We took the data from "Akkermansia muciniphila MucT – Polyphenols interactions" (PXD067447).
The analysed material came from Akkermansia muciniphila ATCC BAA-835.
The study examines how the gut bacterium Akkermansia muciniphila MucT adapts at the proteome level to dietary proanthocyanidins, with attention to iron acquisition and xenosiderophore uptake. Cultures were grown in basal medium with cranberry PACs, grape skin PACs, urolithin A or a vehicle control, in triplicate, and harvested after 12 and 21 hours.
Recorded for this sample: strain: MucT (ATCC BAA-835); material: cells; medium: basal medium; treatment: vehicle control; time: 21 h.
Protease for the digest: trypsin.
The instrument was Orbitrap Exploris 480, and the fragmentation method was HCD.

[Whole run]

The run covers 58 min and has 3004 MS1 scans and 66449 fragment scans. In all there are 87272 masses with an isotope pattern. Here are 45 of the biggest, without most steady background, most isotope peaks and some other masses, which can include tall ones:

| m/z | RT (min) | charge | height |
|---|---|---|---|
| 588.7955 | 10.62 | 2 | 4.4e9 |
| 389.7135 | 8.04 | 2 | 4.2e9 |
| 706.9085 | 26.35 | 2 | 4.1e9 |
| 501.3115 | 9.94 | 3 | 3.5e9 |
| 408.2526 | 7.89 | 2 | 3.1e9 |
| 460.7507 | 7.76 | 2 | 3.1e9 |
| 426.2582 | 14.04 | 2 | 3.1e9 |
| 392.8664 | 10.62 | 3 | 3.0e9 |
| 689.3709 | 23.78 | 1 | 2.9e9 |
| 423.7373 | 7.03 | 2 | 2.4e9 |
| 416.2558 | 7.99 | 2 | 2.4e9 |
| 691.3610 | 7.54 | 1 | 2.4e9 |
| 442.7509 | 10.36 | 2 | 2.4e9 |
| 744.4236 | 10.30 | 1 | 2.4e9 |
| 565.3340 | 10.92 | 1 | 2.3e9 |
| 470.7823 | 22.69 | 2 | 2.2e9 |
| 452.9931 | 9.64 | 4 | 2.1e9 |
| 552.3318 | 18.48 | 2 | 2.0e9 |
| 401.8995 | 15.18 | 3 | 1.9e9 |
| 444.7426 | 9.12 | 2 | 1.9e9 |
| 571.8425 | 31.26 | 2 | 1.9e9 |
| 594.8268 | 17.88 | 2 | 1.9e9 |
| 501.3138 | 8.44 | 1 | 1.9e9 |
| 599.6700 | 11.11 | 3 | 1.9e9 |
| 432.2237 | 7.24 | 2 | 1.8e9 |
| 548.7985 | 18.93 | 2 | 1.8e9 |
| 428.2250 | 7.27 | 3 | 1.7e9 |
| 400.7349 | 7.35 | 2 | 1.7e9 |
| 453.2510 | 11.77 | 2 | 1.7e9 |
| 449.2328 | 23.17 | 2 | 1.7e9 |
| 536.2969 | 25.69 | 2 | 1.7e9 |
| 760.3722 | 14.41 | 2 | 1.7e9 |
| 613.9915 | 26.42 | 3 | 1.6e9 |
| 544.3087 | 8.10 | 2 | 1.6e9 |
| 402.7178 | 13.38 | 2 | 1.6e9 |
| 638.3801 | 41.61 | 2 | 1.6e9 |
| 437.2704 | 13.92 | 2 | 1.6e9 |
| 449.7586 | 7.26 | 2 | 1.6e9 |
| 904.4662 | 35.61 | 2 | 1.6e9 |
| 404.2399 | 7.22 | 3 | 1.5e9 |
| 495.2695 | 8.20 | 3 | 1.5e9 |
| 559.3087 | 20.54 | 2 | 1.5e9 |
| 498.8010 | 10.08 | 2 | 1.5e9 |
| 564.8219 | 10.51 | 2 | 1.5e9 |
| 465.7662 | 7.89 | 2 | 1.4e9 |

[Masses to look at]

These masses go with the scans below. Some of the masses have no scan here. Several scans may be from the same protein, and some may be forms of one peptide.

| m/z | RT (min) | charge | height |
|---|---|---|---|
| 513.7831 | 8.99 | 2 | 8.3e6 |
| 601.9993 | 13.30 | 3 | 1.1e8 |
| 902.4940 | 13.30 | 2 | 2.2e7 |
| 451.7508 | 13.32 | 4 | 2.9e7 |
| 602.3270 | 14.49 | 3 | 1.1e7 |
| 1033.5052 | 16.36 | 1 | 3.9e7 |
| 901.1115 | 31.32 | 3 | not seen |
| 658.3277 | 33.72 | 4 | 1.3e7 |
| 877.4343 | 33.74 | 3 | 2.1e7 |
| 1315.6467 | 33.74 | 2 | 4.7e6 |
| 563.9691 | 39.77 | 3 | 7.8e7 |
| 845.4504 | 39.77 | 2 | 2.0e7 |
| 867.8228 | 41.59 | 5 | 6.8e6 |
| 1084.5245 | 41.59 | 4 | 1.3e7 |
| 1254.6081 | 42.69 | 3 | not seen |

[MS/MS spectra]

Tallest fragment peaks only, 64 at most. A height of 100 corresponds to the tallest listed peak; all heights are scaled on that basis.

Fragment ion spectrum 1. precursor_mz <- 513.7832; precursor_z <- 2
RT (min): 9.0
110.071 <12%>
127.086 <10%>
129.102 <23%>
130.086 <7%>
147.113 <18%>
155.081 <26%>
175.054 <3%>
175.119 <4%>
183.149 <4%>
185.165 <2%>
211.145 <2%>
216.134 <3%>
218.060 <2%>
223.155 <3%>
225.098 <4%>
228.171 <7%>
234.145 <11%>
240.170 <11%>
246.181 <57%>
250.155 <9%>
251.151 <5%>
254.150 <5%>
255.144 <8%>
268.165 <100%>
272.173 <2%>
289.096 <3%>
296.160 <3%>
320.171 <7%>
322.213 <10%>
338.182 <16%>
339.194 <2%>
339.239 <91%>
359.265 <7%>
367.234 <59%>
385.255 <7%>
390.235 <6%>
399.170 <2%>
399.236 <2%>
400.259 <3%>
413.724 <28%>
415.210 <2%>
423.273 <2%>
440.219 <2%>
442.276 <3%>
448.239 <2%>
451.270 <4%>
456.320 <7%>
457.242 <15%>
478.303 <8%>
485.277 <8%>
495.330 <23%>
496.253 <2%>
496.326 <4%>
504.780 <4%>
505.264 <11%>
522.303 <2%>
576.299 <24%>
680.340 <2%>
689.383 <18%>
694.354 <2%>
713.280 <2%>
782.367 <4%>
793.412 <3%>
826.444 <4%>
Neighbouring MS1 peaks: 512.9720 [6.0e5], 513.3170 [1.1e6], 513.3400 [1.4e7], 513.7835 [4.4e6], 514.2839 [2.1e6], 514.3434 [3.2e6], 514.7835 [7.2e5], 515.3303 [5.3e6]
Peptide call: LSHIAN[Deamidated]GVSK [0.99]
Protein: Alpha-glucan phosphorylase (Amuc_0235, B2UMC9)
Interpreted peaks: 147.113 [y1+ +K]; 234.145 [y2+ +S]; 390.235 [y4+ +GV]; 505.264 [y5+ +N[Deamidated]]; 576.299 [y6+ +A]; 689.383 [y7+ +I]; 826.444 [y8+ +H]; 413.724 [y8++]; 457.242 [y9++ +S]; 338.182 [b3+ +LSH]; 451.270 [b4+ +I]; 522.303 [b5+ +A]; 694.354 [b7+ +N[Deamidated]G]; 129.102 [y1-H2O+]; 130.086 [y1-NH3+]; 216.134 [y2-H2O+]; 448.239 [y9-H2O++]; 320.171 [b3-H2O+]; 423.273 [a4+]; 504.780 [p-H2O++]; 110.071 [Imm-H]

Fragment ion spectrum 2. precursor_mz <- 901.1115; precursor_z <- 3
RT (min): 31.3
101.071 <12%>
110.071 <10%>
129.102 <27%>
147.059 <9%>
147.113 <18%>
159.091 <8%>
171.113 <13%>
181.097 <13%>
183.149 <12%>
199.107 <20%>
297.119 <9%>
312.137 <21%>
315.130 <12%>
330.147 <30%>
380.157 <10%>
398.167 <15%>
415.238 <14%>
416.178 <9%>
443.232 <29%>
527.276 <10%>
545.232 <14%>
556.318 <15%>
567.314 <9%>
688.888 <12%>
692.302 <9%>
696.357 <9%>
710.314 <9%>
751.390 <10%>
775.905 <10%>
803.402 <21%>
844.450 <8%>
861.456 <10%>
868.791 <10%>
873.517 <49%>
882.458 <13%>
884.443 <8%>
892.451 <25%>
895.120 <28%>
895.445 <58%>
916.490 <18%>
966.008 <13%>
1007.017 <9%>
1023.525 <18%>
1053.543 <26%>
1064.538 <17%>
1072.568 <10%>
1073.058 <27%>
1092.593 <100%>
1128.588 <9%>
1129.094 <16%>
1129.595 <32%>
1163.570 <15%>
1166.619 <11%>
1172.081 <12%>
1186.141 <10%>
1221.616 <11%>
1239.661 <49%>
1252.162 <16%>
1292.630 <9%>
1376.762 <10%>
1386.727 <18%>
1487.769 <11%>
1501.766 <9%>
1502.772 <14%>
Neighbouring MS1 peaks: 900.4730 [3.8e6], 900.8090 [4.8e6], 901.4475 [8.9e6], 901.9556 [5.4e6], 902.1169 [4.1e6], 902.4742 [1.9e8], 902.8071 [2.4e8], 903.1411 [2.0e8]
Peptide call: QMWKDYEGIC[Propionamide]PIIHITNAQNQK [0.90]
Protein: Alpha-glucan phosphorylase (Amuc_0235, B2UMC9)
Interpreted peaks: 147.113 [y1+ +K]; 803.402 [y7+]; 916.490 [y8+ +I]; 1053.543 [y9+ +H]; 527.276 [y9++]; 1166.619 [y10+ +I]; 1376.762 [y12+ +PI]; 688.888 [y12++]; 775.905 [y13++ +C[Propionamide]]; 1007.017 [y17++]; 1064.538 [y18++ +D]; 1128.588 [y19++ +K]; 1221.616 [y20++ +W]; 129.102 [y1-H2O+]; 101.071 [a1+]; 895.120 [p-H2O+++]; 895.445 [p-NH3+++]; 110.071 [Imm-H]; 159.091 [Imm-W]; 1129.094 [y19++ isotope]; 1129.595 [y19++ 2nd isotope]

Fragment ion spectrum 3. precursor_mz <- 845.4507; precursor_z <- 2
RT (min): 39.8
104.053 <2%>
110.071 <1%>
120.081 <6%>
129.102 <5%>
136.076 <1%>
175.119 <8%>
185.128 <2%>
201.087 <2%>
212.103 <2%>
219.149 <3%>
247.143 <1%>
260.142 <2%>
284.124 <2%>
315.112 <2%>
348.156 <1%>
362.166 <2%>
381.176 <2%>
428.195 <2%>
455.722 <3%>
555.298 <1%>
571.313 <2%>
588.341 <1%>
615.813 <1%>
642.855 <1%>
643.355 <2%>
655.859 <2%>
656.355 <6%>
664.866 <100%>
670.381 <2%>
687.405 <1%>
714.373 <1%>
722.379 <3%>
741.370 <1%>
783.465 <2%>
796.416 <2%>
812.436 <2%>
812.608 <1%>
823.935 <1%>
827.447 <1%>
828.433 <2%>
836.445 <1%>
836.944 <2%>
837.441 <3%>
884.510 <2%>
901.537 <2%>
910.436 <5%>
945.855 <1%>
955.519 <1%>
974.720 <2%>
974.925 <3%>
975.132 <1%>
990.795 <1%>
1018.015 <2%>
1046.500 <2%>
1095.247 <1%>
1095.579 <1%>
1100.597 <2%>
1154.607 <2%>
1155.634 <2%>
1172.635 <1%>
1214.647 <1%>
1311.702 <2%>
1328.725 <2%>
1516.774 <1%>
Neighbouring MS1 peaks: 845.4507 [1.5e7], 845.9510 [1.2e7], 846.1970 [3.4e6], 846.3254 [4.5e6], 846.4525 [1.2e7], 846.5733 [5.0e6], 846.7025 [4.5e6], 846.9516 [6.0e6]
Peptide call: VFDPNCLTIVWARR [0.90]
Protein: Alpha-glucan phosphorylase (Amuc_0235, B2UMC9)
Interpreted peaks: 175.119 [y1+ +R]; 588.341 [y4+ +WAR]; 687.405 [y5+ +V]; 901.537 [y7+ +TI]; 1328.725 [y11+]; 664.866 [y11++]; 722.379 [y12++ +D]; 247.143 [b2+ +VF]; 571.313 [y4-NH3+]; 670.381 [y5-NH3+]; 783.465 [y6-NH3+]; 884.510 [y7-NH3+]; 1100.597 [y9-NH3+]; 1214.647 [y10-NH3+]; 1311.702 [y11-NH3+]; 655.859 [y11-H2O++]; 656.355 [y11-NH3++]; 219.149 [a2+]; 836.445 [p-H2O++]; 212.103 [int(PN)]; 315.112 [int(PNC)]; 428.195 [int(PNCL)]; 120.081 [Imm-F]; 836.944 [p-H2O++ isotope]; 837.441 [p-H2O++ 2nd isotope]

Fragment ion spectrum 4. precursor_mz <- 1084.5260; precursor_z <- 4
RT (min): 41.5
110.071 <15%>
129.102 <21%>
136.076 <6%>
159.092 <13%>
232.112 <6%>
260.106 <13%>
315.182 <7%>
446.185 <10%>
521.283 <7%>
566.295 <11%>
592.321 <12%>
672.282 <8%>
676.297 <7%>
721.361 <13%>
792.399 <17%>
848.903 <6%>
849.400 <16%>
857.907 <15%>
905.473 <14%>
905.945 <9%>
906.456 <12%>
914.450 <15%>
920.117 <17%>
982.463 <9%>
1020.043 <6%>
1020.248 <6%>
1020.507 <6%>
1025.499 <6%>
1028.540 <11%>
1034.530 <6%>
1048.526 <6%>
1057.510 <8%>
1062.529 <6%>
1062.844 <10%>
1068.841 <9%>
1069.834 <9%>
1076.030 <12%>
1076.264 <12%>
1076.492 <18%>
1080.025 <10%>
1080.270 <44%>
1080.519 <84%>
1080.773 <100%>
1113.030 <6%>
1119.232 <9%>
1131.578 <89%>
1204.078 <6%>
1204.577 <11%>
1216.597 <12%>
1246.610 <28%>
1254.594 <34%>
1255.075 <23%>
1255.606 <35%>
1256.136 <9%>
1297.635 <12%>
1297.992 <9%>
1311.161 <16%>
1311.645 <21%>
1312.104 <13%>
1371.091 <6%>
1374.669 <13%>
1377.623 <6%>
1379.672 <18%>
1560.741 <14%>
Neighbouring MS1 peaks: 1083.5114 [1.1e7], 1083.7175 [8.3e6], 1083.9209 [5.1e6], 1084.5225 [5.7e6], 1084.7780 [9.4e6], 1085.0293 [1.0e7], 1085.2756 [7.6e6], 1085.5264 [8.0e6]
Peptide call: QMWKDYEGICPIIHITNAQNQKYWQDPELAEAFQAR [0.99]
Protein: Alpha-glucan phosphorylase (Amuc_0235, B2UMC9)
Interpreted peaks: 521.283 [y4+]; 592.321 [y5+ +A]; 721.361 [y6+ +E]; 792.399 [y7+ +A]; 905.473 [y8+ +L]; 1034.530 [y9+ +E]; 1131.578 [y10+ +P]; 566.295 [y10++]; 1246.610 [y11+ +D]; 1374.669 [y12+ +Q]; 1560.741 [y13+ +W]; 1204.078 [y20++]; 1254.594 [y21++ +T]; 1379.672 [y23++ +HI]; 920.117 [y23+++]; 260.106 [b2+ +QM]; 446.185 [b3+ +W]; 676.297 [b11++]; 857.907 [b14++ +IIH]; 914.450 [b15++ +I]; 1057.510 [b18++ +TNA]; 1068.841 [b26+++]; 672.282 [b5-NH3+]; 848.903 [b14-H2O++]; 849.400 [b14-NH3++]; 905.945 [b15-NH3++]; 1113.030 [b19-NH3++]; 1297.635 [b22-H2O++]; 232.112 [a2+]; 1080.025 [p-H2O++++]; 1080.270 [p-NH3++++]; 315.182 [int(WK)]; 110.071 [Imm-H]; 136.076 [Imm-Y]; 159.092 [Imm-W]; 1080.519 [p-NH3++++ isotope]; 1080.773 [p-NH3++++ 2nd isotope]; 1204.577 [y20++ isotope]

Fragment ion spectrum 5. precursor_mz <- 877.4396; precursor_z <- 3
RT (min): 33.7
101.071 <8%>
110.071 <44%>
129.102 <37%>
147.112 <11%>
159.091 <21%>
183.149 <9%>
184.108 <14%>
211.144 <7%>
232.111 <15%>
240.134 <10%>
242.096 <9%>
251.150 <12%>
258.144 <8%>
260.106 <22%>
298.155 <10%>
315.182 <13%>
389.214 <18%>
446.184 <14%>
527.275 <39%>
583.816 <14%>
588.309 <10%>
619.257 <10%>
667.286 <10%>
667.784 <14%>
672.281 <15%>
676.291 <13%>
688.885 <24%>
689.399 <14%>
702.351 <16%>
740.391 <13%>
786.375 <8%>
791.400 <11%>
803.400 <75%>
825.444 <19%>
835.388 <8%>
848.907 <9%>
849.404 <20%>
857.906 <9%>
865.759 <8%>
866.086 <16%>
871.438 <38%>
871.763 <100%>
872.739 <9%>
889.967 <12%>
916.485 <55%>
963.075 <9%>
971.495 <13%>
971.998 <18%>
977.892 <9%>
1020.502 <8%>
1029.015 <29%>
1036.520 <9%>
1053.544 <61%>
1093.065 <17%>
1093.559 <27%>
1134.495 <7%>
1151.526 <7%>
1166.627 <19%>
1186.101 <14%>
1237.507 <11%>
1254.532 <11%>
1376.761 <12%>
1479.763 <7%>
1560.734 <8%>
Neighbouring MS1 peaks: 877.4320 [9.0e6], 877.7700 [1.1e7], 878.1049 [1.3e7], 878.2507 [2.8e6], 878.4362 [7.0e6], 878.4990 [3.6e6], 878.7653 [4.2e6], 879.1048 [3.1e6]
Relative to scan 2, this peptide measures about 71.02 Da lighter. Recurring here: that scan's y1+, y7+, y8+, y9+, y9++, y10+, y12+ and y12++. Shifted by that mass, divided by the ion's charge: scan 2's y13++ to 740.391, y17++ to 971.495, y18++ to 1029.015, y19++ to 1093.065, y20++ to 1186.101.
Peptide call: QMWKDYEGICPIIHITNAQNQK [0.90]
Protein: Alpha-glucan phosphorylase (Amuc_0235, B2UMC9)
Interpreted peaks: 147.112 [y1+ +K]; 389.214 [y3+ +NQ]; 588.309 [y5+ +AQ]; 702.351 [y6+ +N]; 803.400 [y7+ +T]; 916.485 [y8+ +I]; 1053.544 [y9+ +H]; 527.275 [y9++]; 1166.627 [y10+ +I]; 583.816 [y10++]; 1376.761 [y12+ +PI]; 688.885 [y12++]; 1479.763 [y13+ +C]; 740.391 [y13++]; 825.444 [y15++ +GI]; 889.967 [y16++ +E]; 971.495 [y17++ +Y]; 1029.015 [y18++ +D]; 1093.065 [y19++ +K]; 1186.101 [y20++ +W]; 260.106 [b2+ +QM]; 446.184 [b3+ +W]; 1151.526 [b9+]; 1254.532 [b10+ +C]; 676.291 [b11++ +P]; 857.906 [b14++ +IIH]; 129.102 [y1-H2O+]; 258.144 [y2-NH3+]; 786.375 [y7-NH3+]; 1036.520 [y9-NH3+]; 1020.502 [y18-NH3++]; 242.096 [b2-H2O+]; 672.281 [b5-NH3+]; 1134.495 [b9-NH3+]; 1237.507 [b10-NH3+]; 619.257 [b10-NH3++]; 667.286 [b11-H2O++]; 667.784 [b11-NH3++]; 1560.734 [b13-NH3+]; 848.907 [b14-H2O++]; 101.071 [a1+]; 232.111 [a2+]; 871.763 [p-NH3+++]; 183.149 [int(PI-CO)]; 211.144 [int(PI)]; 251.150 [int(IH)]; 315.182 [int(WK)]; 110.071 [Imm-H]; 159.091 [Imm-W]; 971.998 [y17++ isotope]; 1093.559 [y19++ isotope]

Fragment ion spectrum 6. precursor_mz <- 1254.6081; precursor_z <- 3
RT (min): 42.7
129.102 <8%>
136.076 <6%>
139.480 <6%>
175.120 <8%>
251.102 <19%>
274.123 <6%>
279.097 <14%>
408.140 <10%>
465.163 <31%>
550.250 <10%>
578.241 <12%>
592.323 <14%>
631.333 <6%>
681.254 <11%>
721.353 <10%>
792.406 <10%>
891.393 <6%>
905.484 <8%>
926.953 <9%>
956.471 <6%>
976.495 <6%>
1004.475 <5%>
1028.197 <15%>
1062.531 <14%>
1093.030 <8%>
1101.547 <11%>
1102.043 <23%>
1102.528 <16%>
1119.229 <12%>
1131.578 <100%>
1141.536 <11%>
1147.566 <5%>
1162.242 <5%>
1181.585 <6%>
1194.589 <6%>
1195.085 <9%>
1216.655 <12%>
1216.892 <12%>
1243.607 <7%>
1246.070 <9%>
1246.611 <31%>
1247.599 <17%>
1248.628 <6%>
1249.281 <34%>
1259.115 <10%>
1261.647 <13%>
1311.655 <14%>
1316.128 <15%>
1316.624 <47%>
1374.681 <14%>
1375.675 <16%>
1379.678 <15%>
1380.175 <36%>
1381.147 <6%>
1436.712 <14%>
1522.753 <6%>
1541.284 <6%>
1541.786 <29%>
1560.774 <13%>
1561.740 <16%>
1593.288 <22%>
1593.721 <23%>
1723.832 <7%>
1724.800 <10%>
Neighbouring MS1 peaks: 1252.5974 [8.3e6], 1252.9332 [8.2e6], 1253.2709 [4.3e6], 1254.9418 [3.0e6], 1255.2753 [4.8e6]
Against scan 4, this peptide measures about 573.27 Da lighter. The peaks in common include scan 4's y6+, y7+, y8+, y10+, y11+, y12+, y13+ and y23++.
Peptide call: DYEGICPIIHITNAQNQKYWQDPELAEAFQAR [0.99]
Protein: Alpha-glucan phosphorylase (Amuc_0235, B2UMC9)
Interpreted peaks: 175.120 [y1+ +R]; 592.323 [y5+]; 721.353 [y6+ +E]; 792.406 [y7+ +A]; 905.484 [y8+ +L]; 1131.578 [y10+ +PE]; 1246.611 [y11+ +D]; 1374.681 [y12+ +Q]; 1560.774 [y13+ +W]; 1723.832 [y14+ +Y]; 1379.678 [y23++]; 1541.284 [y26++ +PII]; 279.097 [b2+ +DY]; 408.140 [b3+ +E]; 465.163 [b4+ +G]; 578.241 [b5+ +I]; 681.254 [b6+ +C]; 891.393 [b8+ +PI]; 1004.475 [b9+ +I]; 1141.536 [b10+ +H]; 1101.547 [b19++]; 1194.589 [b20++ +W]; 1316.128 [b22++ +QD]; 1102.528 [y18-H2O++]; 1195.085 [y20-H2O++]; 1246.070 [y21-NH3++]; 1522.753 [b14-H2O+]; 1093.030 [b19-NH3++]; 251.102 [a2+]; 550.250 [a5+]; 274.123 [int(GIC)]; 136.076 [Imm-Y]; 1102.043 [b19++ isotope]; 1375.675 [y12+ isotope]; 1380.175 [y23++ isotope]

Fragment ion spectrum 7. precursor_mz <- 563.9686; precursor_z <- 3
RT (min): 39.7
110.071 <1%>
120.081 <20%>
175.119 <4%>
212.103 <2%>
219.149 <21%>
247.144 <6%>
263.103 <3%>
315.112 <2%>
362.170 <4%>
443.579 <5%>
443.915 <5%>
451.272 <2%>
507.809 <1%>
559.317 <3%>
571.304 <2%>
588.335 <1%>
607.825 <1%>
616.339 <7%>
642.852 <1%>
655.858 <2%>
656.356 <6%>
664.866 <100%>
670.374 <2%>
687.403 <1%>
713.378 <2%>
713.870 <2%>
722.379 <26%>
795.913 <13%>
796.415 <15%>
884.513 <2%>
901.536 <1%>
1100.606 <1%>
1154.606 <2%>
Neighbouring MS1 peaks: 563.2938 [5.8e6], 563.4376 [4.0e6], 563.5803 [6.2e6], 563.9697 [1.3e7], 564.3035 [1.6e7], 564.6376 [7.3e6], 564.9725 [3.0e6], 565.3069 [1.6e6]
The same neutral mass as scan 3, at another charge and at about the same time. The peaks in common include scan 3's b2+, y1+, y4+, y5+, y7+, y11++ and y12++.
Peptide call: VFDPNCLTIVWARR [0.99]
Protein: Alpha-glucan phosphorylase (Amuc_0235, B2UMC9)
Interpreted peaks: 175.119 [y1+ +R]; 588.335 [y4+ +WAR]; 687.403 [y5+ +V]; 901.536 [y7+ +TI]; 451.272 [y7++]; 507.809 [y8++ +L]; 559.317 [y9++ +C]; 616.339 [y10++ +N]; 664.866 [y11++ +P]; 443.579 [y11+++]; 722.379 [y12++ +D]; 795.913 [y13++ +F]; 247.144 [b2+ +VF]; 362.170 [b3+ +D]; 571.304 [y4-NH3+]; 670.374 [y5-NH3+]; 884.513 [y7-NH3+]; 1100.606 [y9-NH3+]; 607.825 [y10-NH3++]; 655.858 [y11-H2O++]; 656.356 [y11-NH3++]; 713.378 [y12-H2O++]; 713.870 [y12-NH3++]; 219.149 [a2+]; 212.103 [int(PN)]; 263.103 [int(FD)]; 315.112 [int(PNC)]; 120.081 [Imm-F]; 443.915 [y11+++ isotope]; 796.415 [y13++ isotope]

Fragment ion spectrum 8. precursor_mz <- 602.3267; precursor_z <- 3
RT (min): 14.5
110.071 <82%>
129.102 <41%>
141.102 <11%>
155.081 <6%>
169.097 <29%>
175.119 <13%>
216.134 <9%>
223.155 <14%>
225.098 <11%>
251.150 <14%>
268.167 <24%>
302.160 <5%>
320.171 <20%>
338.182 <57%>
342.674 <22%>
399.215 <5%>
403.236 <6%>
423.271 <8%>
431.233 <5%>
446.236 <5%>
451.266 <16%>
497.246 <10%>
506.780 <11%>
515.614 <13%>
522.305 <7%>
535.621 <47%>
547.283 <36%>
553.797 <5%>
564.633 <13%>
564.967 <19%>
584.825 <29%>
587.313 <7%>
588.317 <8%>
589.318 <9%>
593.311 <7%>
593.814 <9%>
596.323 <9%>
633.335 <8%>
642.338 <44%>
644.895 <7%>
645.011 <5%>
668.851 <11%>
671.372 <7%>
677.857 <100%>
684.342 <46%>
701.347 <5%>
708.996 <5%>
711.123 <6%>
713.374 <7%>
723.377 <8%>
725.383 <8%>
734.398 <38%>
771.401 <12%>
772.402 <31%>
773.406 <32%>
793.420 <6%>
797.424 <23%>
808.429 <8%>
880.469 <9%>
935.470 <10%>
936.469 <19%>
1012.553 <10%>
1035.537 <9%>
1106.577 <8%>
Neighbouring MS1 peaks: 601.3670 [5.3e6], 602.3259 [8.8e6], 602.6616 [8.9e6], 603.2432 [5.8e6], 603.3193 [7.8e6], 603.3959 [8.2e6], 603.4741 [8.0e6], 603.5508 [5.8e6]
Relative to scan 1, this peptide measures about 778.41 Da heavier. Shared peaks include that scan's b3+, b4+ and b5+. Moved by the same mass: that scan's y2+ to 1012.553 (y9+ here).
Peptide call: LSHIAN[Deamidated]GVSKLHGEVSR [0.99]
Protein: Alpha-glucan phosphorylase (Amuc_0235, B2UMC9)
Interpreted peaks: 175.119 [y1+ +R]; 547.283 [y5+]; 684.342 [y6+ +H]; 342.674 [y6++]; 797.424 [y7+ +L]; 399.215 [y7++]; 1012.553 [y9+ +SK]; 506.780 [y9++]; 584.825 [y11++ +GV]; 642.338 [y12++ +N[Deamidated]]; 677.857 [y13++ +A]; 734.398 [y14++ +I]; 535.621 [y15+++ +H]; 564.633 [y16+++ +S]; 338.182 [b3+ +LSH]; 451.266 [b4+ +I]; 522.305 [b5+ +A]; 793.420 [b8+ +N[Deamidated]GV]; 633.335 [y12-H2O++]; 668.851 [y13-H2O++]; 320.171 [b3-H2O+]; 423.271 [a4+]; 596.323 [p-H2O+++]; 216.134 [int(SK)]; 223.155 [int(HI-CO)]; 225.098 [int(SH)]; 251.150 [int(HI)]; 110.071 [Imm-H]; 564.967 [y16+++ isotope]

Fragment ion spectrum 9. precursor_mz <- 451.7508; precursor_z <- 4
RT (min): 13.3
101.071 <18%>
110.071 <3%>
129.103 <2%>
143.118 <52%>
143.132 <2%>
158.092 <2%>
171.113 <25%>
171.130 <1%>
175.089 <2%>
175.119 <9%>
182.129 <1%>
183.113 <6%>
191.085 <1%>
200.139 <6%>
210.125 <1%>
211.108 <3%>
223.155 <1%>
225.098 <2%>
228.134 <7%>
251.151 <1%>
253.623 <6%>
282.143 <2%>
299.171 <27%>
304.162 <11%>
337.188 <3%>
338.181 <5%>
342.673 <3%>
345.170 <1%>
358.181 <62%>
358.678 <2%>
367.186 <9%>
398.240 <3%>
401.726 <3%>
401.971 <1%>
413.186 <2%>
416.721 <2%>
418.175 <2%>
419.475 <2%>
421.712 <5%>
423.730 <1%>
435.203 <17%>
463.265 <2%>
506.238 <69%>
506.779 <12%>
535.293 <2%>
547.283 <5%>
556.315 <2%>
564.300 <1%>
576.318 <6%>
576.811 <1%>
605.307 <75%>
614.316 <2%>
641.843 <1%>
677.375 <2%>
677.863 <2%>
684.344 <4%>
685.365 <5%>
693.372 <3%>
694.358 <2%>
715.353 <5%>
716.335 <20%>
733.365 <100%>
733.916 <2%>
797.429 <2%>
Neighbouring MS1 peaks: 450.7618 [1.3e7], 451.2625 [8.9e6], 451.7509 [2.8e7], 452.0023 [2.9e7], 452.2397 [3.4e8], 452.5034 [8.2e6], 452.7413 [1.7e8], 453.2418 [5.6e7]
Against scan 8, the neutral mass is about 0.98 Da lighter. Recurring here: that scan's b3+, y1+, y5+, y6+, y6++, y7+ and y9++. Moved by the same mass, divided by the ion's charge: scan 8's y12++ to 641.843, y13++ to 677.375, y14++ to 733.916, y15+++ to 535.293, y16+++ to 564.300.
Peptide call: LSHIANGVSKLHGEVSR [0.90]
Protein: Alpha-glucan phosphorylase (Amuc_0235, B2UMC9)
Interpreted peaks: 175.119 [y1+ +R]; 547.283 [y5+]; 684.344 [y6+ +H]; 342.673 [y6++]; 797.429 [y7+ +L]; 463.265 [y8++ +K]; 506.779 [y9++ +S]; 556.315 [y10++ +V]; 641.843 [y12++ +NG]; 677.375 [y13++ +A]; 733.916 [y14++ +I]; 535.293 [y15+++ +H]; 564.300 [y16+++ +S]; 338.181 [b3+ +LSH]; 693.372 [b7+]; 158.092 [y1-NH3+]; 576.318 [y11-NH3++]; 183.113 [b2-H2O+]; 110.071 [Imm-H]
Probably co-isolated: AVQVAMER, charge 2, m/z 452.24; its peaks: 171.113 [b2+]; 299.171 [b3+]; 304.162 [y2+]; 398.240 [b4+]; 435.203 [y3+]; 506.238 [y4+]; 605.307 [y5+]; 733.365 [y6+]

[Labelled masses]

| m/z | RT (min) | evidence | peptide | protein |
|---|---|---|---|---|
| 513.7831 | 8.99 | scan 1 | LSHIAN[Deamidated]GVSK | Alpha-glucan phosphorylase (B2UMC9) |
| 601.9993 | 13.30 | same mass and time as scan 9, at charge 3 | LSHIANGVSKLHGEVSR | Alpha-glucan phosphorylase (B2UMC9) |
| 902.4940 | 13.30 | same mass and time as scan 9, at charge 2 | LSHIANGVSKLHGEVSR | Alpha-glucan phosphorylase (B2UMC9) |
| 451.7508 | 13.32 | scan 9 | LSHIANGVSKLHGEVSR | Alpha-glucan phosphorylase (B2UMC9) |
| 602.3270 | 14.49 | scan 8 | LSHIAN[Deamidated]GVSKLHGEVSR | Alpha-glucan phosphorylase (B2UMC9) |
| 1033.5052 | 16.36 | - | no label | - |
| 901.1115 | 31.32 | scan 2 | QMWKDYEGIC[Propionamide]PIIHITNAQNQK | Alpha-glucan phosphorylase (B2UMC9) |
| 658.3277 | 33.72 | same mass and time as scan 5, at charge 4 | QMWKDYEGICPIIHITNAQNQK | Alpha-glucan phosphorylase (B2UMC9) |
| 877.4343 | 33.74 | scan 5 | QMWKDYEGICPIIHITNAQNQK | Alpha-glucan phosphorylase (B2UMC9) |
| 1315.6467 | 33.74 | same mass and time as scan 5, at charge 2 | QMWKDYEGICPIIHITNAQNQK | Alpha-glucan phosphorylase (B2UMC9) |
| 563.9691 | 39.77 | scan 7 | VFDPNCLTIVWARR | Alpha-glucan phosphorylase (B2UMC9) |
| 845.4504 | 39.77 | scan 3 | VFDPNCLTIVWARR | Alpha-glucan phosphorylase (B2UMC9) |
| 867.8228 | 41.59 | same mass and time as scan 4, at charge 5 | QMWKDYEGICPIIHITNAQNQKYWQDPELAEAFQAR | Alpha-glucan phosphorylase (B2UMC9) |
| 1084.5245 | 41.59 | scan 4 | QMWKDYEGICPIIHITNAQNQKYWQDPELAEAFQAR | Alpha-glucan phosphorylase (B2UMC9) |
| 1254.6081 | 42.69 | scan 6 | DYEGICPIIHITNAQNQKYWQDPELAEAFQAR | Alpha-glucan phosphorylase (B2UMC9) |

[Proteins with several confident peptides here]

- Scans 1, 2, 3, 4, 5, 6, 7, 8 and 9: 6 peptides of Alpha-glucan phosphorylase (Amuc_0235, B2UMC9). These scans cover residues 265-317 and 344-357 of its 554 residues.